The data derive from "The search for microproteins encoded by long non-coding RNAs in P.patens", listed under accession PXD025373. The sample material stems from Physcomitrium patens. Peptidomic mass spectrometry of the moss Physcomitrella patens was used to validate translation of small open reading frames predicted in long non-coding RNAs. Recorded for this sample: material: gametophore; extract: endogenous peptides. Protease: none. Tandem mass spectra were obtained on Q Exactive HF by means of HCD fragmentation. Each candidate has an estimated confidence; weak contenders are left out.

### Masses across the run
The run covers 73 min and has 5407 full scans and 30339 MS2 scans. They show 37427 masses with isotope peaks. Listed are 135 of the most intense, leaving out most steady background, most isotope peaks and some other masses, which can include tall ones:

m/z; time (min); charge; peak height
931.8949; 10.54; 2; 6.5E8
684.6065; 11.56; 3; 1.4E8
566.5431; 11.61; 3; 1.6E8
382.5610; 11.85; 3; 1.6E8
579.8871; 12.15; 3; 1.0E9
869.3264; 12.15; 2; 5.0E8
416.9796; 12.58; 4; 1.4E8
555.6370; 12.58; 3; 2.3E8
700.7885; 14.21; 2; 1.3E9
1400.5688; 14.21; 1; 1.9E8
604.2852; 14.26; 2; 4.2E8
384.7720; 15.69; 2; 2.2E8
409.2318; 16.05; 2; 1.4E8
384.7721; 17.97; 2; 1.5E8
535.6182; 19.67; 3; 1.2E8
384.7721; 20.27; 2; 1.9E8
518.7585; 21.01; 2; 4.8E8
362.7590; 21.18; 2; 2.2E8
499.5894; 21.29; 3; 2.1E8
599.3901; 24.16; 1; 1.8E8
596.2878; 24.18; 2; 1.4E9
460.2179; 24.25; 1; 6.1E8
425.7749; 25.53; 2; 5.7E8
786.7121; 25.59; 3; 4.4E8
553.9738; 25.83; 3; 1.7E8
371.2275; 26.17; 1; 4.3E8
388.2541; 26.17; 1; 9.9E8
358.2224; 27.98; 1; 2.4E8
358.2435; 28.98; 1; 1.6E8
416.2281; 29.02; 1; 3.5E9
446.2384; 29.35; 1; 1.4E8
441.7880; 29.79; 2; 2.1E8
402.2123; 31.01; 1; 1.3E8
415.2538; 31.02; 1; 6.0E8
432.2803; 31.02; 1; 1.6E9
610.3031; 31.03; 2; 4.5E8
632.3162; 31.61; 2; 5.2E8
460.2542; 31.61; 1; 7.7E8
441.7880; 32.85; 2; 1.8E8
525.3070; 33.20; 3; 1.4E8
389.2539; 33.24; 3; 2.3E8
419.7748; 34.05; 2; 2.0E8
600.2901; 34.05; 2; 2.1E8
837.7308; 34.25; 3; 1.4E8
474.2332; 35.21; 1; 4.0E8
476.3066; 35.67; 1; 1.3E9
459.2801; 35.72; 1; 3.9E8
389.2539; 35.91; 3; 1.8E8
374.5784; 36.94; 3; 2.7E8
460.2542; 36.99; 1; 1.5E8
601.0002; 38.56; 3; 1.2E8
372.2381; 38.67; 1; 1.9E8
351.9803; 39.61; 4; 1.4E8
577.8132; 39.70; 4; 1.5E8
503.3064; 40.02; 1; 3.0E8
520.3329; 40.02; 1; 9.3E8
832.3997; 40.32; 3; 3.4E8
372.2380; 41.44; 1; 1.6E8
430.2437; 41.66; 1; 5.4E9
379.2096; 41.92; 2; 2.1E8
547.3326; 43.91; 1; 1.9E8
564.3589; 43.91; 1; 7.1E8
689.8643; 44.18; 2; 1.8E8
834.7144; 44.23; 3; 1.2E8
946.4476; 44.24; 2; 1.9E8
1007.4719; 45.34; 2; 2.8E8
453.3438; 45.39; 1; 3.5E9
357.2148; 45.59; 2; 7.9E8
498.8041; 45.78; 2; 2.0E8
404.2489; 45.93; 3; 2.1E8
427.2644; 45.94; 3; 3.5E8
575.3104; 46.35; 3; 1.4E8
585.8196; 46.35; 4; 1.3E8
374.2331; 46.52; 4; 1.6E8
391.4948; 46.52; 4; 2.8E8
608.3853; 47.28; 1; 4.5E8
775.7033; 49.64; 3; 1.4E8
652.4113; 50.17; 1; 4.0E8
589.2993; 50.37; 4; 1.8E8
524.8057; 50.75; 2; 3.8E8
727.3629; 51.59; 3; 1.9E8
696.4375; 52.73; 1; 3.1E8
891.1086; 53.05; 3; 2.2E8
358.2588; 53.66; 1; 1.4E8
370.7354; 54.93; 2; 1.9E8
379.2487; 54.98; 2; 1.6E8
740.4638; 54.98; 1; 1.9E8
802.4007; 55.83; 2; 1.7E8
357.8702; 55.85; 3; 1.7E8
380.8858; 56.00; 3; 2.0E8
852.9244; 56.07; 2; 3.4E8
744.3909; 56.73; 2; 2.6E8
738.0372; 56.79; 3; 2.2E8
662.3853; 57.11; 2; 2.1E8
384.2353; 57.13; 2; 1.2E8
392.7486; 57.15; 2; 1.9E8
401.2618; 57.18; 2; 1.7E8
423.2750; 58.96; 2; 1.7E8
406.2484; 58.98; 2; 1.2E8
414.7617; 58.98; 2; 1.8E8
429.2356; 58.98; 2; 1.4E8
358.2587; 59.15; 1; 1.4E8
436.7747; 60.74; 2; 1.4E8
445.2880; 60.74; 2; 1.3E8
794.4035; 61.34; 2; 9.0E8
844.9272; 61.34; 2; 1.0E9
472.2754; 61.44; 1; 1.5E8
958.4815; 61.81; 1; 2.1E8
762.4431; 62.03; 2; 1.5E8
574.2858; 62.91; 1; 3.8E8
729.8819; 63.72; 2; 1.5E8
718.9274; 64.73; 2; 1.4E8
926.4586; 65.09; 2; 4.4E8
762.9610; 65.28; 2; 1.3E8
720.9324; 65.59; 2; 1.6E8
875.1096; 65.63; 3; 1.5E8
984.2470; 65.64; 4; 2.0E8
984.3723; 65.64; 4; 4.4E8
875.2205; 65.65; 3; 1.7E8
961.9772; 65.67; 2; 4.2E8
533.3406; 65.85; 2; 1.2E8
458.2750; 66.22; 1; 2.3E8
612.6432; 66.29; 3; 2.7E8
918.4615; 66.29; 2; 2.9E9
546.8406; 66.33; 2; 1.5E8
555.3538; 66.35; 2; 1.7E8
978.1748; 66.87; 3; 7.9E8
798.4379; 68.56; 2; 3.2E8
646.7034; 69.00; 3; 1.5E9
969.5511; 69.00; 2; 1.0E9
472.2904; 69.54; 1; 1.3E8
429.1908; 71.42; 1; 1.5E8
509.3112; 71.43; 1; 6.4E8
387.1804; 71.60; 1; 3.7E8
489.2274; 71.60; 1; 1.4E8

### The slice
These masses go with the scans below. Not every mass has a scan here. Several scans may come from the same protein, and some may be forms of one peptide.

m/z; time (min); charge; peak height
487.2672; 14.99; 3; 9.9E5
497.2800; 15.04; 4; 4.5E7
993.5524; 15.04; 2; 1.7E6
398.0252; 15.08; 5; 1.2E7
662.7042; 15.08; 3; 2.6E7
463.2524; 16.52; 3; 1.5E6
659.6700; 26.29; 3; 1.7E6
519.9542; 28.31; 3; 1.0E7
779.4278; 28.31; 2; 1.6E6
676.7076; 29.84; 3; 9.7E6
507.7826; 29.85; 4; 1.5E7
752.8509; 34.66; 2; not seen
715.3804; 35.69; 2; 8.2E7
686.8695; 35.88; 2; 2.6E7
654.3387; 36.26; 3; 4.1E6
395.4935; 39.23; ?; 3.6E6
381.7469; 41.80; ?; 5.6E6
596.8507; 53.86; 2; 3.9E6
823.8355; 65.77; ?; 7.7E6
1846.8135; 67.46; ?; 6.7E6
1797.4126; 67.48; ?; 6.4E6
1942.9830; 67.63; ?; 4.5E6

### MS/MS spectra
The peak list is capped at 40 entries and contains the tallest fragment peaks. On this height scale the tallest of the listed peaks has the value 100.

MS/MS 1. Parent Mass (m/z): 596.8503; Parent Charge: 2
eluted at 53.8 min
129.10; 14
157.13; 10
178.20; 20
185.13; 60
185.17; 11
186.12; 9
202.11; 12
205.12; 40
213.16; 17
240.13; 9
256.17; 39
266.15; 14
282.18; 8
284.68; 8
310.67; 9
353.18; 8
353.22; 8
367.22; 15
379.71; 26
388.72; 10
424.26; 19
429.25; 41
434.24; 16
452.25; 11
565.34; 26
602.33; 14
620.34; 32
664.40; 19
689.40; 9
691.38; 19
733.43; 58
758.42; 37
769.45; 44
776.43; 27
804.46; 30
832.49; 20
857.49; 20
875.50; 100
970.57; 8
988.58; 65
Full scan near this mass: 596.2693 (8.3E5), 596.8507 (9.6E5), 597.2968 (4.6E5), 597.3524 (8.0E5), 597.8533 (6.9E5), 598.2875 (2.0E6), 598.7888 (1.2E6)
Fragment ions: 157.13 [a2]; 185.13 [b2]; 185.17 [internal-VL-28]; 205.12 [y2]; 213.16 [internal-VL]; 240.13 [internal-AAP]; 256.17 [b3]; 266.15 [internal-PAP]; 353.18 [internal-PPAS]; 353.22 [b4]; 424.26 [b5]; 434.24 [internal-PAPPA]; 452.25 [internal-PPASV]; 565.34 [internal-PPASVL]; 689.40 [b8]; 758.42 [b9-18]; 769.45 [y8]; 776.43 [b9]; 857.49 [b10-18]; 875.50 [b10]; 970.57 [b11-18]; 988.58 [b11]
Peptide: LAAPAPPASVLVS [99%]
Source protein: Coenzyme Q-binding protein COQ10 START domain-containing protein (LOC112280153, A9RBN8)

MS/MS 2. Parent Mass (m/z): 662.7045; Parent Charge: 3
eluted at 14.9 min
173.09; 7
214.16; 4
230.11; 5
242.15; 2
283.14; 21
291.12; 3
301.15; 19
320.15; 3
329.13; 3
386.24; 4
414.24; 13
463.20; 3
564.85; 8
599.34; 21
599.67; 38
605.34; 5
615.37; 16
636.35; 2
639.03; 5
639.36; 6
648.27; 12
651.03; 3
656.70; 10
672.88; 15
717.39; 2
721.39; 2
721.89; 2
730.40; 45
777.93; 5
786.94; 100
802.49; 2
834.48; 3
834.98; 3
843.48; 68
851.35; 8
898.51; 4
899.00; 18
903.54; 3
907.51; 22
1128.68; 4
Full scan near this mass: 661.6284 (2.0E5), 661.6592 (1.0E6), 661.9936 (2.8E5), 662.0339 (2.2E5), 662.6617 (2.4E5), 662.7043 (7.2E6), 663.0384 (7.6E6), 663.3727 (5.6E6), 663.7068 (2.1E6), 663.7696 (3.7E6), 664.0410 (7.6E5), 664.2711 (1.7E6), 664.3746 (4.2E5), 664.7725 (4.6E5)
Fragment ions: 173.09 [b2]; 214.16 [internal-QI-28]; 230.11 [internal-TQ]; 242.15 [internal-QI]; 283.14 [b3-18]; 301.15 [b3]; 386.24 [a4]; 414.24 [b4]; 564.85 [y11^2]; 605.34 [y17^3]; 615.37 [y12^2]; 639.03 [y18^3]; 639.36 [y18^3+i]; 656.70 [precursor-18^3]; 672.88 [y13^2]; 721.39 [y14-18^2]; 721.89 [y14-17^2]; 730.40 [y14^2]; 777.93 [y15-18^2]; 786.94 [y15^2]; 802.49 [y8]; 834.48 [y16-18^2]; 834.98 [y16-17^2]; 843.48 [y16^2]; 898.51 [y17-18^2]; 899.00 [y17-17^2]; 903.54 [y9]; 907.51 [y17^2]; 1128.68 [y11]
Peptide: ATQIIDDTPKTKGKRSGLG [99%]
Source protein: Photosystem II reaction center protein H (psbH, Q6YXN1)

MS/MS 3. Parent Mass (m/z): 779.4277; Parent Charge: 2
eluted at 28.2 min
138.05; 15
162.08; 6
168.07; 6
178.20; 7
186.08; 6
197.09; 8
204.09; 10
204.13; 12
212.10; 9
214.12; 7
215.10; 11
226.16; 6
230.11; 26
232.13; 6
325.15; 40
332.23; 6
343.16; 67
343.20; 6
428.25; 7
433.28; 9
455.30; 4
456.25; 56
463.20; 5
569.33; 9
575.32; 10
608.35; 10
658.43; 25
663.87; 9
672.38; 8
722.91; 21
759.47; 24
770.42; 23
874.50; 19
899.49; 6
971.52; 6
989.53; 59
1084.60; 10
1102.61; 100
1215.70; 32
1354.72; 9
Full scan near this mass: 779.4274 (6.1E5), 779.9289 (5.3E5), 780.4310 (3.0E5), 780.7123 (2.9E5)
Fragment ions: 197.09 [b2-18]; 204.13 [y2]; 212.10 [internal-TQ-18]; 215.10 [b2]; 226.16 [internal-PK]; 230.11 [internal-TQ]; 325.15 [b3-18]; 332.23 [y3]; 343.16 [b3]; 343.20 [internal-TQI]; 428.25 [a4]; 433.28 [y4]; 455.30 [internal-PKTK]; 456.25 [b4]; 569.33 [b5]; 608.35 [y11^2]; 658.43 [y6]; 663.87 [y12-17^2]; 672.38 [y12^2]; 722.91 [y13^2]; 759.47 [y7]; 770.42 [precursor-18^2]; 874.50 [y8]; 971.52 [y9-18]; 989.53 [y9]; 1084.60 [y10-18]; 1102.61 [y10]; 1215.70 [y11]; 1354.72 [b12]
Peptide: [+42.0106]-ATQIIDDTPKTKGK [99%]
Source protein: Photosystem II reaction center protein H (psbH, Q6YXN1)

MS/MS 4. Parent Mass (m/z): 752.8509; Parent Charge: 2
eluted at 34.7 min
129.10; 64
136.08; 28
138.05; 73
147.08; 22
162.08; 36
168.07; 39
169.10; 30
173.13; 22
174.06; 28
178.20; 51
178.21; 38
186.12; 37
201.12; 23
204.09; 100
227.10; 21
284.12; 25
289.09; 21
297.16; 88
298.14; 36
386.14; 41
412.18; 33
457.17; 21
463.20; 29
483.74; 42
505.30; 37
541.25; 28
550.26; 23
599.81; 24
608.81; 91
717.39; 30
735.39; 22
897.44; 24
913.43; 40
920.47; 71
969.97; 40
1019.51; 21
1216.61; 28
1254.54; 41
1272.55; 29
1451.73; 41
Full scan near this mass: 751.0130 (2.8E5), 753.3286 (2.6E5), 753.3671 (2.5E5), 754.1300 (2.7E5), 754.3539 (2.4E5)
Fragment ions: 174.06 [b1]; 284.12 [internal-DPA]; 289.09 [b2]; 297.16 [internal-PAQ]; 386.14 [b3]; 412.18 [internal-DPAQ]; 457.17 [b4]; 505.30 [y5]; 599.81 [y12-18^2]; 608.81 [y12^2]; 735.39 [y7]; 920.47 [y9]; 1216.61 [y12]; 1254.54 [b12-18]; 1272.55 [b12]
Peptide: [+42.0106]-MDPAQGQTEGKSLT [99%]
Source protein: Uncharacterized protein (LOC112289960, A0A2K1JQR6)

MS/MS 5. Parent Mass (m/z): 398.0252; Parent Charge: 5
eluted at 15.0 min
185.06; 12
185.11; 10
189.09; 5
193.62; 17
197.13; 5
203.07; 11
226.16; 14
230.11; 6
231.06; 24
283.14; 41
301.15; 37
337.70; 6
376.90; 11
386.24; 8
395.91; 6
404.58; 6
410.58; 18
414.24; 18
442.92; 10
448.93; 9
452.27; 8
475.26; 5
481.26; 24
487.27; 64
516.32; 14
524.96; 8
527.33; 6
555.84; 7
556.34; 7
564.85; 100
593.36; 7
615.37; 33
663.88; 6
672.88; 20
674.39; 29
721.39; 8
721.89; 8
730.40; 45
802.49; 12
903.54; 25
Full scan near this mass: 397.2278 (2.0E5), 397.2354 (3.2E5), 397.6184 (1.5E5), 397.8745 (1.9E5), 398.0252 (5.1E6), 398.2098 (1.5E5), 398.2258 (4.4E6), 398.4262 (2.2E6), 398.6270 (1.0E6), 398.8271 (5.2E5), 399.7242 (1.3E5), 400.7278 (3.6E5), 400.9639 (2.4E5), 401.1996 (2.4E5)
The same neutral mass as scan 2, in a different charge state and at about the same time. Recurring here: that scan's b3, b4, y8, y9, y11^2, y12^2, y13^2 and y14^2.
Fragment ions: 203.07 [internal-DD-28]; 226.16 [internal-PK]; 230.11 [internal-TQ]; 231.06 [internal-DD]; 283.14 [b3-18]; 301.15 [b3]; 337.70 [y7^2]; 376.90 [y11^3]; 386.24 [a4]; 410.58 [y12^3]; 414.24 [b4]; 448.93 [y13^3]; 452.27 [y9^2]; 487.27 [y14^3]; 516.32 [y10^2]; 524.96 [y15^3]; 555.84 [y11-18^2]; 556.34 [y11-18^2+i]; 564.85 [y11^2]; 615.37 [y12^2]; 663.88 [y13-18^2]; 672.88 [y13^2]; 674.39 [y7]; 721.39 [y14-18^2]; 721.89 [y14-18^2+i]; 730.40 [y14^2]; 802.49 [y8]; 903.54 [y9]
Peptide: ATQIIDDTPKTKGKRSGLG [99%]
Source protein: Photosystem II reaction center protein H (psbH, Q6YXN1)

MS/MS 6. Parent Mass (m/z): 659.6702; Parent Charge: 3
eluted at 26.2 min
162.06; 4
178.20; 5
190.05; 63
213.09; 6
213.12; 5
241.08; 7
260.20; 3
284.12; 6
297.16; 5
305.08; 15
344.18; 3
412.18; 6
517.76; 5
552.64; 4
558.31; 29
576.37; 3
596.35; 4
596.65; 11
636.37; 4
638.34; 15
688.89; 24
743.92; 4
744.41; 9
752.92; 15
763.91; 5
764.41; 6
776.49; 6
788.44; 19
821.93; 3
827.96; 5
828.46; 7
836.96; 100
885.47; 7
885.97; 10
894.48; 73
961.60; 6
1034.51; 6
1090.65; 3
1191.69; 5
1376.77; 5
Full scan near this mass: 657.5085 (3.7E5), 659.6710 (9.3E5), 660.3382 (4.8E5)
Fragment ions: 162.06 [a1]; 190.05 [b1]; 213.09 [internal-DP]; 241.08 [b2-64]; 260.20 [y2]; 284.12 [internal-DPA]; 297.16 [internal-PAQ]; 305.08 [b2]; 412.18 [internal-DPAQ]; 558.31 [y16^3]; 576.37 [y5]; 596.35 [y11^2]; 596.65 [y17^3]; 638.34 [precursor-64^3]; 688.89 [y13^2]; 743.92 [y14-18^2]; 744.41 [y14-17^2]; 752.92 [y14^2]; 776.49 [y7]; 788.44 [y15^2]; 827.96 [y16-18^2]; 828.46 [y16-17^2]; 836.96 [y16^2]; 885.47 [y17-18^2]; 885.97 [y17-17^2]; 894.48 [y17^2]; 961.60 [y9]; 1090.65 [y10]; 1191.69 [y11]; 1376.77 [y13]
Peptide: [+42.0106]-M[+15.9949]DPAQGQTEGKSLTSKLK [99%]
Source protein: Uncharacterized protein (LOC112289960, A0A2K1JQR6)

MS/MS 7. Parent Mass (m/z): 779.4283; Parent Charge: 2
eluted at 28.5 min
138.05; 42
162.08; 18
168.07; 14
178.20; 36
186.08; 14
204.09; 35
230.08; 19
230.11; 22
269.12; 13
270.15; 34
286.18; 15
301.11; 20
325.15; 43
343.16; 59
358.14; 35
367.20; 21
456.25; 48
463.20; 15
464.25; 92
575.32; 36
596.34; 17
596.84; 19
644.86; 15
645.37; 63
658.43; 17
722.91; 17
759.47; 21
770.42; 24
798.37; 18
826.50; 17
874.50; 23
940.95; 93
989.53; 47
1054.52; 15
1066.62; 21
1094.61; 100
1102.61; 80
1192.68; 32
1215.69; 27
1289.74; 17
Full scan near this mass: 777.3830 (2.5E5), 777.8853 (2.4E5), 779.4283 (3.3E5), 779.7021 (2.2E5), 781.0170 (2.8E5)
Same precursor as scan 3 and at about the same time. The peaks in common include that scan's b4, y6, y7, y8, y9, y10, y11 and y13^2.
Fragment ions: 325.15 [b3-18]; 343.16 [b3]; 456.25 [b4]; 658.43 [y6]; 722.91 [y13^2]; 759.47 [y7]; 770.42 [precursor-18^2]; 874.50 [y8]; 989.53 [y9]; 1102.61 [y10]; 1215.69 [y11]
Peptide: [+42.0106]-ATQIIDDTPKTKGK [99%]
Source protein: Photosystem II reaction center protein H (psbH, Q6YXN1)

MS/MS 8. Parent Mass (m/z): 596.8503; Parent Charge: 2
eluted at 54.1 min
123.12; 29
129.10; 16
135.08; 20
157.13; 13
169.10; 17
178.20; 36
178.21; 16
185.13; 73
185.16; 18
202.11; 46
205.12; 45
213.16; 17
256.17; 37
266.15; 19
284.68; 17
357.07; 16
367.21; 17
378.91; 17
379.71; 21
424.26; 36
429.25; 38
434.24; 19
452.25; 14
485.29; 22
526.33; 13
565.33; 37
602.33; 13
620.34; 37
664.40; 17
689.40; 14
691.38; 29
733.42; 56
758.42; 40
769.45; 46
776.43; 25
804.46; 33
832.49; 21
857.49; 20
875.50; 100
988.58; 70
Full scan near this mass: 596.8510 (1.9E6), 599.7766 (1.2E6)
Same precursor as scan 1 and at about the same time. Recurring here: scan 1's b3, b5, b8, b9, b10, b11, y2 and y8.
Fragment ions: 157.13 [a2]; 169.10 [internal-AP]; 185.13 [b2]; 185.16 [internal-VL-28]; 205.12 [y2]; 213.16 [internal-VL]; 256.17 [b3]; 266.15 [internal-PAP]; 424.26 [b5]; 434.24 [internal-PAPPA]; 452.25 [internal-PPASV]; 565.33 [internal-PPASVL]; 689.40 [b8]; 758.42 [b9-18]; 769.45 [y8]; 776.43 [b9]; 857.49 [b10-18]; 875.50 [b10]; 988.58 [b11]
Peptide: LAAPAPPASVLVS [99%]
Source protein: Coenzyme Q-binding protein COQ10 START domain-containing protein (LOC112280153, A9RBN8)

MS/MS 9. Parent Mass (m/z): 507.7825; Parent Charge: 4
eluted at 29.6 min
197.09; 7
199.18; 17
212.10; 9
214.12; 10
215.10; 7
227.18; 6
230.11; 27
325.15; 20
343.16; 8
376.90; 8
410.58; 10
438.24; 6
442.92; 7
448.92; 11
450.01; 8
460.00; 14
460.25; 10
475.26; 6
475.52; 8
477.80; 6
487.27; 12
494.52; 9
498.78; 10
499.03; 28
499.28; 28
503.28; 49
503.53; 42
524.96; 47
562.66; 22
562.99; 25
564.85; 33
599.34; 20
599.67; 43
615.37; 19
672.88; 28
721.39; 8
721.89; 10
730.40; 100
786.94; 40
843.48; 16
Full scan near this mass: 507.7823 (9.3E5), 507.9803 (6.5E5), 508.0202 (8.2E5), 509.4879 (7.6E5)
Relative to scan 2, the neutral mass is about 42.01 Da heavier. Recurring here: that scan's y11^2, y12^2, y13^2, y14^2, y15^2 and y16^2. Moved by the same mass: scan 2's b2 to 215.10, b3 to 343.16.
Fragment ions: 197.09 [b2-18]; 199.18 [internal-II-28]; 212.10 [internal-TQ-18]; 215.10 [b2]; 227.18 [internal-II]; 230.11 [internal-TQ]; 325.15 [b3-18]; 343.16 [b3]; 376.90 [y11^3]; 410.58 [y12^3]; 438.24 [b4-18]; 448.92 [y13^3]; 487.27 [y14^3]; 503.28 [precursor-18^4]; 503.53 [precursor-17^4]; 524.96 [y15^3]; 562.66 [y16^3]; 562.99 [y16^3+i]; 564.85 [y11^2]; 615.37 [y12^2]; 672.88 [y13^2]; 721.39 [y14-18^2]; 721.89 [y14-18^2+i]; 730.40 [y14^2]; 786.94 [y15^2]; 843.48 [y16^2]
Peptide: [+42.0106]-ATQIIDDTPKTKGKRSGLG [90%]
Source protein: Photosystem II reaction center protein H (psbH, Q6YXN1)

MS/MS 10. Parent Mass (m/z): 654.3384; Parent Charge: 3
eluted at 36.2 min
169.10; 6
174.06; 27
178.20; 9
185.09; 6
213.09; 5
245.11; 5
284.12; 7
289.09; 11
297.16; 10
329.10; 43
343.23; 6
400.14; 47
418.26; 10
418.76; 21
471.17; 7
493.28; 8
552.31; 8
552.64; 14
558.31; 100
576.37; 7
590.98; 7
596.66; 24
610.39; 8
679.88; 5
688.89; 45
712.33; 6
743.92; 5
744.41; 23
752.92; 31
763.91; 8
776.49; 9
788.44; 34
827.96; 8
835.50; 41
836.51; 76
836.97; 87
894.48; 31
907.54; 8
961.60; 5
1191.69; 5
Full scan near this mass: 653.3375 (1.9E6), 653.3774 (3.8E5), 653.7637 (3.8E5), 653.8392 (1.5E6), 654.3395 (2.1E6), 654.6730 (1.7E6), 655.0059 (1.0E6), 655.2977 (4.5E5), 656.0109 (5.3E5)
Against scan 6, this peptide measures about 16.00 Da lighter. Shared peaks include scan 6's y11, y13^2, y14^2, y15^2, y16^2, y16^3, y17^2 and y17^3. Moved by the same mass: that scan's b1 to 174.06, b2 to 289.09.
Fragment ions: 169.10 [internal-PA]; 174.06 [b1]; 185.09 [internal-DP-28]; 213.09 [internal-DP]; 284.12 [internal-DPA]; 289.09 [b2]; 297.16 [internal-PAQ]; 558.31 [y16^3]; 576.37 [y5]; 596.66 [y17^3]; 679.88 [y13-18^2]; 688.89 [y13^2]; 743.92 [y14-18^2]; 744.41 [y14-17^2]; 752.92 [y14^2]; 776.49 [y7]; 788.44 [y15^2]; 827.96 [y16-18^2]; 836.97 [y16^2]; 894.48 [y17^2]; 961.60 [y9]; 1191.69 [y11]
Peptide: [+42.0106]-MDPAQGQTEGKSLTSKLK [99%]
Source protein: Uncharacterized protein (LOC112289960, A0A2K1JQR6)

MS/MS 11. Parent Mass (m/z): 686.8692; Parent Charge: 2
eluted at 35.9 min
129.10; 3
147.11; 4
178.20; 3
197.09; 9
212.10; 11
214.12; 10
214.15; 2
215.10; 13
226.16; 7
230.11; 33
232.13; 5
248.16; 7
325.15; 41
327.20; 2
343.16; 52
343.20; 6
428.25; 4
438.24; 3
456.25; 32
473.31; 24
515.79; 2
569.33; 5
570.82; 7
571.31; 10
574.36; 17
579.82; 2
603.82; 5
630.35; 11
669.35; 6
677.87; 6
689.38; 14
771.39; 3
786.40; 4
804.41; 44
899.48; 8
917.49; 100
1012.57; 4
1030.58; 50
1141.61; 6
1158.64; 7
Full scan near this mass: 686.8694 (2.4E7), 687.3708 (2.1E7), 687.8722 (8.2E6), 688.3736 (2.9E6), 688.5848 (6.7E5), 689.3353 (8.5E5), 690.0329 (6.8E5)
Relative to scan 3, the neutral mass is about 185.12 Da lighter. Recurring here: that scan's b2, b3, b4 and b5. Moved by the same mass: scan 3's y3 to 147.11 (y1 here), y4 to 248.16 (y2 here), y6 to 473.31 (y4 here), y7 to 574.36 (y5 here), y8 to 689.38 (y6 here).
Fragment ions: 129.10 [y1-18]; 147.11 [y1]; 197.09 [b2-18]; 212.10 [internal-TQ-18]; 215.10 [b2]; 226.16 [internal-PK]; 230.11 [internal-TQ]; 248.16 [y2]; 325.15 [b3-18]; 327.20 [internal-TPK]; 343.16 [b3]; 343.20 [internal-TQI]; 428.25 [a4]; 438.24 [b4-18]; 456.25 [b4]; 473.31 [y4]; 515.79 [y9^2]; 569.33 [b5]; 570.82 [y10-18^2]; 571.31 [y10-17^2]; 574.36 [y5]; 579.82 [y10^2]; 630.35 [y11^2]; 677.87 [precursor-18^2]; 689.38 [y6]; 786.40 [y7-18]; 804.41 [y7]; 899.48 [y8-18]; 917.49 [y8]; 1012.57 [y9-18]; 1030.58 [y9]; 1141.61 [y10-17]; 1158.64 [y10]
Peptide: [+42.0106]-ATQIIDDTPKTK [99%]
Source protein: Photosystem II reaction center protein H (psbH, Q6YXN1)

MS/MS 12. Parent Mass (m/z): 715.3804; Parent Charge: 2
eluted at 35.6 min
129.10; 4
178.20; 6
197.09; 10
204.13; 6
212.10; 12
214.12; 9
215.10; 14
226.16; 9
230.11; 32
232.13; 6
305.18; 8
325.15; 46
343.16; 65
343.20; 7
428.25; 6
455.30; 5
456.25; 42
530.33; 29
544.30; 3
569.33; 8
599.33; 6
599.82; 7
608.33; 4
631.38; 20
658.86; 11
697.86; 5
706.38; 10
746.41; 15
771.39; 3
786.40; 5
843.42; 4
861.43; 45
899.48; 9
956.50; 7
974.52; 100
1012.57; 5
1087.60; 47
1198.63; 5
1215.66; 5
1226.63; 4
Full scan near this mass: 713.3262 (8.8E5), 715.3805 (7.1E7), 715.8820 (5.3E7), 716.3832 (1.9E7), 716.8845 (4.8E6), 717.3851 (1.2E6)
Compared with scan 11, this peptide measures about 57.02 Da heavier. The peaks in common include scan 11's b2, b3, b4 and b5. Moved by the same mass: that scan's y1 to 204.13 (y2 here), y2 to 305.18 (y3 here), y4 to 530.33 (y5 here), y5 to 631.38 (y6 here), y6 to 746.41 (y7 here).
Fragment ions: 197.09 [b2-18]; 204.13 [y2]; 212.10 [internal-TQ-18]; 215.10 [b2]; 226.16 [internal-PK]; 230.11 [internal-TQ]; 305.18 [y3]; 325.15 [b3-18]; 343.16 [b3]; 343.20 [internal-TQI]; 428.25 [a4]; 455.30 [internal-PKTK]; 456.25 [b4]; 530.33 [y5]; 544.30 [y10^2]; 569.33 [b5]; 599.33 [y11-18^2]; 599.82 [y11-17^2]; 608.33 [y11^2]; 631.38 [y6]; 658.86 [y12^2]; 706.38 [precursor-18^2]; 746.41 [y7]; 843.42 [y8-18]; 861.43 [y8]; 956.50 [y9-18]; 974.52 [y9]; 1087.60 [y10]; 1198.63 [y11-17]; 1215.66 [y11]; 1226.63 [b11]
Peptide: [+42.0106]-ATQIIDDTPKTKG [99%]
Source protein: Photosystem II reaction center protein H (psbH, Q6YXN1)

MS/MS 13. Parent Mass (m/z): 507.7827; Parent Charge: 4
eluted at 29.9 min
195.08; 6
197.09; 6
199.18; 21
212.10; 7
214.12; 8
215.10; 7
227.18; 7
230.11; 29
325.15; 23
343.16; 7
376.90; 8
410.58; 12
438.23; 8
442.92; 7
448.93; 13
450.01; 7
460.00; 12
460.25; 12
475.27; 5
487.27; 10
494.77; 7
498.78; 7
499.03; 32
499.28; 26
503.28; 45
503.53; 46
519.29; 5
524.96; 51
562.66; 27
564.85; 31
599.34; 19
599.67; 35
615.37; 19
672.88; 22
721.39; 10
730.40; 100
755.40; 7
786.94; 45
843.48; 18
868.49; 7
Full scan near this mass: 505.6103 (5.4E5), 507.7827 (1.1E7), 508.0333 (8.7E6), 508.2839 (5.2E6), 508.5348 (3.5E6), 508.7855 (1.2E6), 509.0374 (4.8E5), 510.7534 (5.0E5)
The same precursor as scan 9 and at about the same time. Shared peaks include that scan's y13^2, y13^3, y14^2, y14^3, y15^2, y15^3, y16^2 and y16^3.
Fragment ions: 197.09 [b2-18]; 199.18 [internal-II-28]; 212.10 [internal-TQ-18]; 215.10 [b2]; 227.18 [internal-II]; 230.11 [internal-TQ]; 325.15 [b3-18]; 343.16 [b3]; 376.90 [y11^3]; 410.58 [y12^3]; 438.23 [b4-18]; 448.93 [y13^3]; 487.27 [y14^3]; 503.28 [precursor-18^4]; 503.53 [precursor-17^4]; 524.96 [y15^3]; 562.66 [y16^3]; 564.85 [y11^2]; 615.37 [y12^2]; 672.88 [y13^2]; 721.39 [y14-18^2]; 730.40 [y14^2]; 786.94 [y15^2]; 843.48 [y16^2]
Peptide: [+42.0106]-ATQIIDDTPKTKGKRSGLG [90%]
Source protein: Photosystem II reaction center protein H (psbH, Q6YXN1)

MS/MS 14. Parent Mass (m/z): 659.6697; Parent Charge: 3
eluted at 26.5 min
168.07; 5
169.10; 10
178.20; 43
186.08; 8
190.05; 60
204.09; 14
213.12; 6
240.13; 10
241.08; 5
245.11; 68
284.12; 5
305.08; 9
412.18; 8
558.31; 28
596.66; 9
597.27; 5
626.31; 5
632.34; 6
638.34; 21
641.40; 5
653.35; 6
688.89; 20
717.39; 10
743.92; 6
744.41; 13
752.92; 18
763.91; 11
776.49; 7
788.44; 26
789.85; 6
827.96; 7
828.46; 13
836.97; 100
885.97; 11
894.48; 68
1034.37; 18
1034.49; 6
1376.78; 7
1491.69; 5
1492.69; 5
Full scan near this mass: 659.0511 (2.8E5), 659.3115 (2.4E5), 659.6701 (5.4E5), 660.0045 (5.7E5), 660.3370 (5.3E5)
The same precursor as scan 6 and at about the same time. Shared peaks include that scan's y13, y13^2, y14^2, y15^2, y16^2, y16^3, y17^2 and y17^3.
Fragment ions: 169.10 [internal-PA]; 190.05 [b1]; 241.08 [b2-64]; 284.12 [internal-DPA]; 305.08 [b2]; 412.18 [internal-DPAQ]; 558.31 [y16^3]; 596.66 [y17^3]; 638.34 [precursor-64^3]; 688.89 [y13^2]; 743.92 [y14-18^2]; 744.41 [y14-17^2]; 752.92 [y14^2]; 776.49 [y7]; 788.44 [y15^2]; 827.96 [y16-18^2]; 828.46 [y16-17^2]; 836.97 [y16^2]; 885.97 [y17-17^2]; 894.48 [y17^2]; 1376.78 [y13]
Peptide: [+42.0106]-M[+15.9949]DPAQGQTEGKSLTSKLK [90%]
Source protein: Uncharacterized protein (LOC112289960, A0A2K1JQR6)

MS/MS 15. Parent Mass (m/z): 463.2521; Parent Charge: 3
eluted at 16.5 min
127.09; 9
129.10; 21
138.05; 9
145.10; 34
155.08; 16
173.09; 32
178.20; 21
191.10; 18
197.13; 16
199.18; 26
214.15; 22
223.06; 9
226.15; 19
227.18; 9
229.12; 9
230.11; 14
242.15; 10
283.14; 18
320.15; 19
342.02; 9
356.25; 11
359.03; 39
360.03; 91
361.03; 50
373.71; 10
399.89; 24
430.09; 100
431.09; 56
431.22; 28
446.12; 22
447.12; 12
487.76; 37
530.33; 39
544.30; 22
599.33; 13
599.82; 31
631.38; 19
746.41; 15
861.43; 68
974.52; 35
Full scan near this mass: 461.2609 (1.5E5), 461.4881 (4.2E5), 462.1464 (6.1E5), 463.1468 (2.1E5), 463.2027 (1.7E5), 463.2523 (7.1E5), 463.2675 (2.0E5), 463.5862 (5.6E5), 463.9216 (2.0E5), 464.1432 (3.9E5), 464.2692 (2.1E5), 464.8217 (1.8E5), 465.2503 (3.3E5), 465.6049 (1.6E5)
Relative to scan 12, the neutral mass is about 42.01 Da lighter. The peaks in common include that scan's y5, y6, y7, y8, y9 and y10^2. Shifted by that mass: that scan's b2 to 173.09.
Fragment ions: 145.10 [a2]; 155.08 [b2-18]; 173.09 [b2]; 283.14 [b3-18]; 373.71 [y7^2]; 431.22 [y8^2]; 487.76 [y9^2]; 530.33 [y5]; 544.30 [y10^2]; 599.33 [y11-18^2]; 599.82 [y11-17^2]; 631.38 [y6]; 746.41 [y7]; 861.43 [y8]; 974.52 [y9]
Peptide: ATQIIDDTPKTKG [99%]
Source protein: Photosystem II reaction center protein H (psbH, Q6YXN1)

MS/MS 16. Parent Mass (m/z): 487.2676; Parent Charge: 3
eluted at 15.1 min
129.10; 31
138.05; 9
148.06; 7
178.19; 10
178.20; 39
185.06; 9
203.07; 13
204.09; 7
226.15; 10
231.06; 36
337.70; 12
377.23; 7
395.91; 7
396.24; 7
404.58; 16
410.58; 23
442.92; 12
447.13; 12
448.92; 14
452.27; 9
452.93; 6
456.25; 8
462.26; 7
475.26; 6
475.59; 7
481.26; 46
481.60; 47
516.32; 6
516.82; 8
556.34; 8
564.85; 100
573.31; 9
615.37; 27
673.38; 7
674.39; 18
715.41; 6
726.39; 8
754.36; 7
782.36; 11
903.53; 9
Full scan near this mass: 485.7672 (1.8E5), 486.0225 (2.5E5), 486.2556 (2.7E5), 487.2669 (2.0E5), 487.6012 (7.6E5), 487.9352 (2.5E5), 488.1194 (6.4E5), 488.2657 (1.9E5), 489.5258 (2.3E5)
Against scan 5, this peptide measures about 526.31 Da lighter. Recurring here: scan 5's y7^2, y9, y9^2, y10^2, y11^2, y12^2, y12^3 and y13^3.
Fragment ions: 203.07 [a2]; 226.15 [internal-PK]; 231.06 [b2]; 337.70 [y7^2]; 410.58 [y12^3]; 448.92 [y13^3]; 452.27 [y9^2]; 481.26 [precursor-18^3]; 481.60 [precursor-17^3]; 516.32 [y10^2]; 516.82 [y10^2+i]; 556.34 [y11-17^2]; 564.85 [y11^2]; 615.37 [y12^2]; 674.39 [y7]; 903.53 [y9]
Peptide: DDTPKTKGKRSGLG [90%]
Source protein: Photosystem II reaction center protein H (psbH, Q6YXN1)

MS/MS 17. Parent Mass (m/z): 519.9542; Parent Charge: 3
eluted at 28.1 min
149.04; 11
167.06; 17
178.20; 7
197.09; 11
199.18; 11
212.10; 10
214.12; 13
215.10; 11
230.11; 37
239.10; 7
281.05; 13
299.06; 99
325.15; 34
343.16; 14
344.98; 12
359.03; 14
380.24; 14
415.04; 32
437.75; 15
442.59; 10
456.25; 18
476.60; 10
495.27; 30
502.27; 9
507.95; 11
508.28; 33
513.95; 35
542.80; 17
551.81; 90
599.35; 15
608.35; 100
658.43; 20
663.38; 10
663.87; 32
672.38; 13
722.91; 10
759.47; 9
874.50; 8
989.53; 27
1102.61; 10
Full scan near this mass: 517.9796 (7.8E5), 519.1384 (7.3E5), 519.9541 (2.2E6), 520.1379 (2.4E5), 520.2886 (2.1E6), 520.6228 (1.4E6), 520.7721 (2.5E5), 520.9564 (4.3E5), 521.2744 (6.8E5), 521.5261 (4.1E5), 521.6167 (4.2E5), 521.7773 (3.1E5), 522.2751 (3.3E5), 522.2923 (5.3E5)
Same neutral mass as scan 3, at another charge and at about the same time. The peaks in common include scan 3's y6, y7, y8, y9, y10, y11^2, y12^2 and y13^2.
Fragment ions: 197.09 [b2-18]; 212.10 [internal-TQ-18]; 215.10 [b2]; 230.11 [internal-TQ]; 325.15 [b3-18]; 343.16 [b3]; 380.24 [y7^2]; 437.75 [y8^2]; 456.25 [b4]; 495.27 [y9^2]; 513.95 [precursor-18^3]; 542.80 [y10-18^2]; 551.81 [y10^2]; 599.35 [y11-18^2]; 608.35 [y11^2]; 658.43 [y6]; 663.38 [y12-18^2]; 663.87 [y12-17^2]; 672.38 [y12^2]; 722.91 [y13^2]; 759.47 [y7]; 874.50 [y8]; 989.53 [y9]; 1102.61 [y10]
Peptide: [+42.0106]-ATQIIDDTPKTKGK [99%]
Source protein: Photosystem II reaction center protein H (psbH, Q6YXN1)

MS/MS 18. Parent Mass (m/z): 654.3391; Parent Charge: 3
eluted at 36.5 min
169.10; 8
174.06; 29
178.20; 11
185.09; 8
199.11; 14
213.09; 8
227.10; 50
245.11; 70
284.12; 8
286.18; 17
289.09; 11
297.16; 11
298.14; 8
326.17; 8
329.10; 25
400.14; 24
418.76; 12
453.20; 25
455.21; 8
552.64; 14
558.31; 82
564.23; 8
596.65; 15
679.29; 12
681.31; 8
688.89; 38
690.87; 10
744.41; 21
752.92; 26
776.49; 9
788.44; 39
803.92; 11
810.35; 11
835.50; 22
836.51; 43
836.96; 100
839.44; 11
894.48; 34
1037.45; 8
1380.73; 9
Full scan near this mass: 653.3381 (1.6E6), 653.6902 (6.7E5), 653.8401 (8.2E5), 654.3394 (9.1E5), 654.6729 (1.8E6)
The same precursor as scan 10 and at about the same time. Shared peaks include scan 10's y7, y13^2, y14^2, y15^2, y16^2, y16^3, y17^2 and y17^3.
Fragment ions: 174.06 [b1]; 284.12 [internal-DPA]; 289.09 [b2]; 297.16 [internal-PAQ]; 558.31 [y16^3]; 596.65 [y17^3]; 688.89 [y13^2]; 744.41 [y14-17^2]; 752.92 [y14^2]; 776.49 [y7]; 788.44 [y15^2]; 836.96 [y16^2]; 894.48 [y17^2]
Peptide: [+42.0106]-MDPAQGQTEGKSLTSKLK [90%]
Source protein: Uncharacterized protein (LOC112289960, A0A2K1JQR6)

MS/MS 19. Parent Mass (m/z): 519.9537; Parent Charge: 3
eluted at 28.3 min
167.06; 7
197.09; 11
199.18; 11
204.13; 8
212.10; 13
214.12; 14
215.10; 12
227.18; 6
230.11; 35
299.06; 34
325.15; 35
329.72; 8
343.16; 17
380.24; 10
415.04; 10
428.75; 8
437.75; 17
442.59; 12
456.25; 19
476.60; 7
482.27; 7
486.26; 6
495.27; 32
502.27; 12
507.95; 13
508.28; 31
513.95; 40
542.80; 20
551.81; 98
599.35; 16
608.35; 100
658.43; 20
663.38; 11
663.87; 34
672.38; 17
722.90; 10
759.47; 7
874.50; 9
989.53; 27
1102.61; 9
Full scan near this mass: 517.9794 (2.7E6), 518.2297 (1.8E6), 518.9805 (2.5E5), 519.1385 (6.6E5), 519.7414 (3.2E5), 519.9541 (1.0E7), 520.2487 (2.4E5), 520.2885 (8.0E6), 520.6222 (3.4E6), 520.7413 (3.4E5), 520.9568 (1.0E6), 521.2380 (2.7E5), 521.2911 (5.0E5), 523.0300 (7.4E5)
Same precursor as scan 17 and at about the same time. Shared peaks include scan 17's y8^2, y9, y9^2, y10, y10^2, y11^2, y12^2 and y13^2.
Fragment ions: 197.09 [b2-18]; 199.18 [internal-II-28]; 204.13 [y2]; 212.10 [internal-TQ-18]; 215.10 [b2]; 227.18 [internal-II]; 230.11 [internal-TQ]; 325.15 [b3-18]; 329.72 [y6^2]; 343.16 [b3]; 380.24 [y7^2]; 428.75 [y8-18^2]; 437.75 [y8^2]; 456.25 [b4]; 482.27 [y13^3]; 486.26 [y9-18^2]; 495.27 [y9^2]; 513.95 [precursor-18^3]; 542.80 [y10-18^2]; 551.81 [y10^2]; 599.35 [y11-18^2]; 608.35 [y11^2]; 658.43 [y6]; 663.38 [y12-18^2]; 663.87 [y12-17^2]; 672.38 [y12^2]; 722.90 [y13^2]; 759.47 [y7]; 874.50 [y8]; 989.53 [y9]; 1102.61 [y10]
Peptide: [+42.0106]-ATQIIDDTPKTKGK [99%]
Source protein: Photosystem II reaction center protein H (psbH, Q6YXN1)

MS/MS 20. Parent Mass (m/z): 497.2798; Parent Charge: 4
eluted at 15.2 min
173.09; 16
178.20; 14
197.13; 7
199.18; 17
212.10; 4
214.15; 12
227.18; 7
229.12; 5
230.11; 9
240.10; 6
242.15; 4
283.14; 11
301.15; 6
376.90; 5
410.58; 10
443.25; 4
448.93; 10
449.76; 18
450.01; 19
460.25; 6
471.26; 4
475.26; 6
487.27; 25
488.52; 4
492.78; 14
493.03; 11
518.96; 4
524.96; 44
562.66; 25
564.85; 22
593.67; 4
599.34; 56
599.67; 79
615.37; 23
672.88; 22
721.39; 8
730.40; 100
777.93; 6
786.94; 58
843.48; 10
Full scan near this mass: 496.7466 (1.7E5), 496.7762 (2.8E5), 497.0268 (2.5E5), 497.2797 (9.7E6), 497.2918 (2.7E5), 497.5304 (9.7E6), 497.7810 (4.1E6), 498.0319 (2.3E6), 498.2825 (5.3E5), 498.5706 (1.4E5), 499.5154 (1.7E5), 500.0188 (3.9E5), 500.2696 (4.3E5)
Same neutral mass as scan 5, in a different charge state and at about the same time. Shared peaks include that scan's y11^3, y12^2, y12^3, y13^2, y13^3, y14^2, y14^3 and y15^3.
Fragment ions: 173.09 [b2]; 199.18 [internal-II-28]; 212.10 [internal-TQ-18]; 214.15 [internal-QI-28]; 227.18 [internal-II]; 229.12 [internal-ID]; 230.11 [internal-TQ]; 242.15 [internal-QI]; 283.14 [b3-18]; 301.15 [b3]; 376.90 [y11^3]; 410.58 [y12^3]; 448.93 [y13^3]; 487.27 [y14^3]; 492.78 [precursor-18^4]; 493.03 [precursor-17^4]; 524.96 [y15^3]; 562.66 [y16^3]; 564.85 [y11^2]; 615.37 [y12^2]; 672.88 [y13^2]; 721.39 [y14-18^2]; 730.40 [y14^2]; 777.93 [y15-18^2]; 786.94 [y15^2]; 843.48 [y16^2]
Peptide: ATQIIDDTPKTKGKRSGLG [90%]
Source protein: Photosystem II reaction center protein H (psbH, Q6YXN1)

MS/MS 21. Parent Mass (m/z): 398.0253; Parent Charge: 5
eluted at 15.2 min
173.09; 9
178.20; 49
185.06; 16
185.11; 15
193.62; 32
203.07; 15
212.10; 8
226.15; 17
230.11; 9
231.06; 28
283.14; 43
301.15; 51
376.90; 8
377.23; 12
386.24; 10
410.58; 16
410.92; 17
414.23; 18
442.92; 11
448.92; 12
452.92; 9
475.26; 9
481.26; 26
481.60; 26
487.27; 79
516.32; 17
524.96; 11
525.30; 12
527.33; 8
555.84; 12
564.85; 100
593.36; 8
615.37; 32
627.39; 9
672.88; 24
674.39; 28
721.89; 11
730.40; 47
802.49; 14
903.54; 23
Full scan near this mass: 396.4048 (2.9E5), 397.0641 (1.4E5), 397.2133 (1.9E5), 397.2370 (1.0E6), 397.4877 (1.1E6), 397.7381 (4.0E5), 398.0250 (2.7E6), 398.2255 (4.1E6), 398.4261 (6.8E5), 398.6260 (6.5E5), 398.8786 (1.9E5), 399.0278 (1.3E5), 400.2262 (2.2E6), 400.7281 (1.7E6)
The same neutral mass as scan 20, at another charge and at about the same time. Shared peaks include that scan's y11^3, y12^2, y12^3, y13^2, y13^3, y14^2, y14^3 and y15^3.
Fragment ions: 173.09 [b2]; 203.07 [internal-DD-28]; 212.10 [internal-TQ-18]; 226.15 [internal-PK]; 230.11 [internal-TQ]; 231.06 [internal-DD]; 283.14 [b3-18]; 301.15 [b3]; 376.90 [y11^3]; 386.24 [a4]; 410.58 [y12^3]; 410.92 [y12^3+i]; 414.23 [b4]; 448.92 [y13^3]; 487.27 [y14^3]; 516.32 [y10^2]; 524.96 [y15^3]; 525.30 [y15^3+i]; 555.84 [y11-18^2]; 564.85 [y11^2]; 615.37 [y12^2]; 672.88 [y13^2]; 674.39 [y7]; 730.40 [y14^2]; 802.49 [y8]; 903.54 [y9]
Peptide: ATQIIDDTPKTKGKRSGLG [99%]
Source protein: Photosystem II reaction center protein H (psbH, Q6YXN1)

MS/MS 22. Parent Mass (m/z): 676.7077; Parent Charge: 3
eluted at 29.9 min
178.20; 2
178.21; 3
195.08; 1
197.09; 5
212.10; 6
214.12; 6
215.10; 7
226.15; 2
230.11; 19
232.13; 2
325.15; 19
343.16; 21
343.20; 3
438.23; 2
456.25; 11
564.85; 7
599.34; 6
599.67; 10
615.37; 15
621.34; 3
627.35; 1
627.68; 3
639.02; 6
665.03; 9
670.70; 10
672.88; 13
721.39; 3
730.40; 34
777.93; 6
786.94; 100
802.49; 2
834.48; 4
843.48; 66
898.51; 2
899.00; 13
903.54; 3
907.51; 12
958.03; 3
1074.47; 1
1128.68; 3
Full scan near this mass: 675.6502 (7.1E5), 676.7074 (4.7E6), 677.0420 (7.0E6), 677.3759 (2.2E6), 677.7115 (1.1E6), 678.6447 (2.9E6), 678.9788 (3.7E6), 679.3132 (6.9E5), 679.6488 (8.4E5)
Same neutral mass as scan 9, at another charge and at about the same time. Shared peaks include that scan's b2, b3, y11^2, y12^2, y13^2, y14^2, y15^2 and y16^2.
Fragment ions: 197.09 [b2-18]; 212.10 [internal-TQ-18]; 215.10 [b2]; 226.15 [internal-PK]; 230.11 [internal-TQ]; 325.15 [b3-18]; 343.16 [b3]; 343.20 [internal-TQI]; 438.23 [b4-18]; 456.25 [b4]; 564.85 [y11^2]; 615.37 [y12^2]; 639.02 [y18^3]; 670.70 [precursor-18^3]; 672.88 [y13^2]; 721.39 [y14-18^2]; 730.40 [y14^2]; 777.93 [y15-18^2]; 786.94 [y15^2]; 802.49 [y8]; 834.48 [y16-18^2]; 843.48 [y16^2]; 898.51 [y17-18^2]; 899.00 [y17-17^2]; 903.54 [y9]; 907.51 [y17^2]; 958.03 [y18^2]; 1128.68 [y11]
Peptide: [+42.0106]-ATQIIDDTPKTKGKRSGLG [99%]
Source protein: Photosystem II reaction center protein H (psbH, Q6YXN1)

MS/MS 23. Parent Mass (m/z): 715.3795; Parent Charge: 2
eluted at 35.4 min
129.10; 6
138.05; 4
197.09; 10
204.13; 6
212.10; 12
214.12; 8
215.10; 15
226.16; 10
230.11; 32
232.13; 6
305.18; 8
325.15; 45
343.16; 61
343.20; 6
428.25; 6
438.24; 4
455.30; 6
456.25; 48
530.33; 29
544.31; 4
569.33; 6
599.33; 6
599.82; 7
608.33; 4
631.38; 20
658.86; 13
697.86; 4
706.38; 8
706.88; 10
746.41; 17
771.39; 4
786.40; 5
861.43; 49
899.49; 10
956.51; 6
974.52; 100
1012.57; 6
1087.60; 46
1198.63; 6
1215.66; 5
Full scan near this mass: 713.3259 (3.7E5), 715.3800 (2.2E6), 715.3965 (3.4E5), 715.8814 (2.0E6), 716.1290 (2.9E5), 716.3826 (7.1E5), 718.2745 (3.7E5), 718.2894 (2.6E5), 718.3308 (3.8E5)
Same precursor as scan 12 and at about the same time. Shared peaks include that scan's y7, y8, y9, y10, y10^2, y11, y11^2 and y12^2.
Fragment ions: 197.09 [b2-18]; 204.13 [y2]; 212.10 [internal-TQ-18]; 215.10 [b2]; 226.16 [internal-PK]; 230.11 [internal-TQ]; 305.18 [y3]; 325.15 [b3-18]; 343.16 [b3]; 343.20 [internal-TQI]; 428.25 [a4]; 438.24 [b4-18]; 455.30 [internal-PKTK]; 456.25 [b4]; 530.33 [y5]; 544.31 [y10^2]; 569.33 [b5]; 599.33 [y11-18^2]; 599.82 [y11-17^2]; 608.33 [y11^2]; 631.38 [y6]; 658.86 [y12^2]; 706.38 [precursor-18^2]; 706.88 [precursor-18^2+i]; 746.41 [y7]; 861.43 [y8]; 956.51 [y9-18]; 974.52 [y9]; 1087.60 [y10]; 1198.63 [y11-17]; 1215.66 [y11]
Peptide: [+42.0106]-ATQIIDDTPKTKG [99%]
Source protein: Photosystem II reaction center protein H (psbH, Q6YXN1)

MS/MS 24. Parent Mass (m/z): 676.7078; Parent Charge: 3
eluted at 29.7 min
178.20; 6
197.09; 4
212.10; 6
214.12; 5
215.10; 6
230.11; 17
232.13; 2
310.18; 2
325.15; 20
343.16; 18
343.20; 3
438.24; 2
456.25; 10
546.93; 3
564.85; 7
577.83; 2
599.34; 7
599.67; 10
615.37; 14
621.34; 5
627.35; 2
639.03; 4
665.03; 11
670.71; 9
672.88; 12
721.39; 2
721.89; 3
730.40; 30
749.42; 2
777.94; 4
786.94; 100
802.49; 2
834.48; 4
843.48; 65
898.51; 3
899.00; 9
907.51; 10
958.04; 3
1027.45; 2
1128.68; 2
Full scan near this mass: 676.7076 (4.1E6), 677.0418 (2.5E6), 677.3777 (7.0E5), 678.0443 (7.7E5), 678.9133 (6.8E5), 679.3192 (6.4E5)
Same neutral mass as scan 13, in a different charge state and at about the same time. The peaks in common include scan 13's b2, b3, y11^2, y12^2, y13^2, y14^2, y15^2 and y16^2.
Fragment ions: 197.09 [b2-18]; 212.10 [internal-TQ-18]; 215.10 [b2]; 230.11 [internal-TQ]; 325.15 [b3-18]; 343.16 [b3]; 343.20 [internal-TQI]; 438.24 [b4-18]; 456.25 [b4]; 564.85 [y11^2]; 615.37 [y12^2]; 639.03 [y18^3]; 670.71 [precursor-18^3]; 672.88 [y13^2]; 721.39 [y14-18^2]; 721.89 [y14-17^2]; 730.40 [y14^2]; 777.94 [y15-18^2]; 786.94 [y15^2]; 802.49 [y8]; 834.48 [y16-18^2]; 843.48 [y16^2]; 898.51 [y17-18^2]; 899.00 [y17-17^2]; 907.51 [y17^2]; 958.04 [y18^2]; 1128.68 [y11]
Peptide: [+42.0106]-ATQIIDDTPKTKGKRSGLG [99%]
Source protein: Photosystem II reaction center protein H (psbH, Q6YXN1)

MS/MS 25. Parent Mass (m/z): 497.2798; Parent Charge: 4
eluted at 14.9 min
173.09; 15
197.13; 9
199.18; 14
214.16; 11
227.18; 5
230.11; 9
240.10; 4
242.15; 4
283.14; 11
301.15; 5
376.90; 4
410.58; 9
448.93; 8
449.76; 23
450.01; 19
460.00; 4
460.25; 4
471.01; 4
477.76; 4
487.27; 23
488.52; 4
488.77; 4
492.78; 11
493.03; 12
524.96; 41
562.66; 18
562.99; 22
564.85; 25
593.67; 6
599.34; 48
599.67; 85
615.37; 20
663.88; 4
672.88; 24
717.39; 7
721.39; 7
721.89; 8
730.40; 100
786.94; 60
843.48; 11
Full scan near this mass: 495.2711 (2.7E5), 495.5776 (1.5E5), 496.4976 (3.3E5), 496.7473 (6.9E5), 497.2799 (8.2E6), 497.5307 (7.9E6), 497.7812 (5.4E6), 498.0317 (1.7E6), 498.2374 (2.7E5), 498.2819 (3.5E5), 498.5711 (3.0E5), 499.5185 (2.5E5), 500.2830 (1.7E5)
Same precursor as scan 20 and at about the same time. Shared peaks include that scan's y13^2, y13^3, y14^2, y14^3, y15^2, y15^3, y16^2 and y16^3.
Fragment ions: 173.09 [b2]; 199.18 [internal-II-28]; 214.16 [internal-QI-28]; 227.18 [internal-II]; 230.11 [internal-TQ]; 242.15 [internal-QI]; 283.14 [b3-18]; 301.15 [b3]; 376.90 [y11^3]; 410.58 [y12^3]; 448.93 [y13^3]; 487.27 [y14^3]; 492.78 [precursor-18^4]; 493.03 [precursor-17^4]; 524.96 [y15^3]; 562.66 [y16^3]; 562.99 [y16^3+i]; 564.85 [y11^2]; 615.37 [y12^2]; 663.88 [y13-18^2]; 672.88 [y13^2]; 721.39 [y14-18^2]; 721.89 [y14-18^2+i]; 730.40 [y14^2]; 786.94 [y15^2]; 843.48 [y16^2]
Peptide: ATQIIDDTPKTKGKRSGLG [90%]
Source protein: Photosystem II reaction center protein H (psbH, Q6YXN1)

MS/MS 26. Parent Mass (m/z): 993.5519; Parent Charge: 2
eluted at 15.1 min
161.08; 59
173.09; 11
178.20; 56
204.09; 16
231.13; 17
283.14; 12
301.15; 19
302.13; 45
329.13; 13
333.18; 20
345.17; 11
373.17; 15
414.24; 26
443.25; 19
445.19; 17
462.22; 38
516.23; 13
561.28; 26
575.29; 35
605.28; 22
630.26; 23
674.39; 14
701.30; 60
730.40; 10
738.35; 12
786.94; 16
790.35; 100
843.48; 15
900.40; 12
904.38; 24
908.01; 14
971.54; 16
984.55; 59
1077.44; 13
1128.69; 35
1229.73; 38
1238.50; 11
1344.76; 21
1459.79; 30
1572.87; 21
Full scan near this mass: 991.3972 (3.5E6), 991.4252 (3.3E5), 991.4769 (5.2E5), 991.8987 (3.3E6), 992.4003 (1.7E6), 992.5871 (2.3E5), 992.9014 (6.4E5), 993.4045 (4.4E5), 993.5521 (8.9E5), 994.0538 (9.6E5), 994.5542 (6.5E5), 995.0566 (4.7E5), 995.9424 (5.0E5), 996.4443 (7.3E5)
The same neutral mass as scan 5, at another charge and at about the same time. Recurring here: that scan's b3, b4, y7 and y14^2.
Fragment ions: 173.09 [b2]; 283.14 [b3-18]; 301.15 [b3]; 333.18 [y4]; 414.24 [b4]; 445.19 [internal-IDDT]; 674.39 [y7]; 730.40 [y14^2]; 786.94 [y15^2]; 843.48 [y16^2]; 984.55 [precursor-18^2]; 1128.69 [y11]; 1229.73 [y12]; 1344.76 [y13]; 1459.79 [y14]; 1572.87 [y15]
Peptide: ATQIIDDTPKTKGKRSGLG [99%]
Source protein: Photosystem II reaction center protein H (psbH, Q6YXN1)

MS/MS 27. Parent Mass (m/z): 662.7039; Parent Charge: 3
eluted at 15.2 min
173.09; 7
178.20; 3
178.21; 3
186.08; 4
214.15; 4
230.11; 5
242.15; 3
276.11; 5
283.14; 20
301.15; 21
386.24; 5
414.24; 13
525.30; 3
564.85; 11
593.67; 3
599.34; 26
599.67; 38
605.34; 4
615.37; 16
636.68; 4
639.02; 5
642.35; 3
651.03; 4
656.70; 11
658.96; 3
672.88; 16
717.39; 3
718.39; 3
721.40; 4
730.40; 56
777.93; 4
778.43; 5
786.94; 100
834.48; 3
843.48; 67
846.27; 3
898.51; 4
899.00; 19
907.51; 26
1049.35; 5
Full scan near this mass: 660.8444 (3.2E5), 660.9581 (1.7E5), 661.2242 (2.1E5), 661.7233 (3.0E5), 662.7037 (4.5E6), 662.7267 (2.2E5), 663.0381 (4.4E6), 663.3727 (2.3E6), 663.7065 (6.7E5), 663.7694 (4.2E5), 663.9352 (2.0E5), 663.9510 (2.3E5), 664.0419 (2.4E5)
The same neutral mass as scan 20, at another charge and at about the same time. The peaks in common include that scan's b2, b3, y11^2, y12^2, y13^2, y14^2, y15^2 and y16^2.
Fragment ions: 173.09 [b2]; 214.15 [internal-QI-28]; 230.11 [internal-TQ]; 242.15 [internal-QI]; 283.14 [b3-18]; 301.15 [b3]; 386.24 [a4]; 414.24 [b4]; 564.85 [y11^2]; 605.34 [y17^3]; 615.37 [y12^2]; 639.02 [y18^3]; 642.35 [b6]; 656.70 [precursor-18^3]; 672.88 [y13^2]; 721.40 [y14-18^2]; 730.40 [y14^2]; 777.93 [y15-18^2]; 778.43 [y15-18^2+i]; 786.94 [y15^2]; 834.48 [y16-18^2]; 843.48 [y16^2]; 898.51 [y17-18^2]; 899.00 [y17-17^2]; 907.51 [y17^2]
Peptide: ATQIIDDTPKTKGKRSGLG [90%]
Source protein: Photosystem II reaction center protein H (psbH, Q6YXN1)

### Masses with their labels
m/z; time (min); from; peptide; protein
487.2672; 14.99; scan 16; DDTPKTKGKRSGLG; psbH
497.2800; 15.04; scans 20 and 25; ATQIIDDTPKTKGKRSGLG; psbH
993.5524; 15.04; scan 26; ATQIIDDTPKTKGKRSGLG; psbH
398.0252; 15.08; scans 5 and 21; ATQIIDDTPKTKGKRSGLG; psbH
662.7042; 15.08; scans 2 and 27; ATQIIDDTPKTKGKRSGLG; psbH
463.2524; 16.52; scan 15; ATQIIDDTPKTKG; psbH
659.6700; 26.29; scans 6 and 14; [+42.0106]-M[+15.9949]DPAQGQTEGKSLTSKLK; Uncharacterized protein (A0A2K1JQR6)
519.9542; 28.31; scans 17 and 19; [+42.0106]-ATQIIDDTPKTKGK; psbH
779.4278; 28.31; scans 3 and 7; [+42.0106]-ATQIIDDTPKTKGK; psbH
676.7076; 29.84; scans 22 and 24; [+42.0106]-ATQIIDDTPKTKGKRSGLG; psbH
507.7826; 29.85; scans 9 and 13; [+42.0106]-ATQIIDDTPKTKGKRSGLG; psbH
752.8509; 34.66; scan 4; [+42.0106]-MDPAQGQTEGKSLT; Uncharacterized protein (A0A2K1JQR6)
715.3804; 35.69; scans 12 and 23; [+42.0106]-ATQIIDDTPKTKG; psbH
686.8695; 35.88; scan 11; [+42.0106]-ATQIIDDTPKTK; psbH
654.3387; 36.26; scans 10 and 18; [+42.0106]-MDPAQGQTEGKSLTSKLK; Uncharacterized protein (A0A2K1JQR6)
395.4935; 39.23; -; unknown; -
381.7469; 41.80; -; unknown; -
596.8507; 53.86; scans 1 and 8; LAAPAPPASVLVS; Coenzyme Q-binding protein COQ10 START domain-containing protein (A9RBN8)
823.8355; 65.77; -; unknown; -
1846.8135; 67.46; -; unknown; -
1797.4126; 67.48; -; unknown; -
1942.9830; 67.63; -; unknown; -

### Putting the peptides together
- Scans 2, 3, 5, 7, 9, 11, 12, 13, 15, 16, 17, 19, 20, 21, 22, 23, 24, 25, 26 and 27: 5 peptides of Photosystem II reaction center protein H (psbH, Q6YXN1). These scans cover residues 2-20 of its 74 residues.
- Scans 4, 6, 10, 14 and 18: 2 peptides of Uncharacterized protein (LOC112289960, A0A2K1JQR6). These scans cover residues 1-18 of its 295 residues.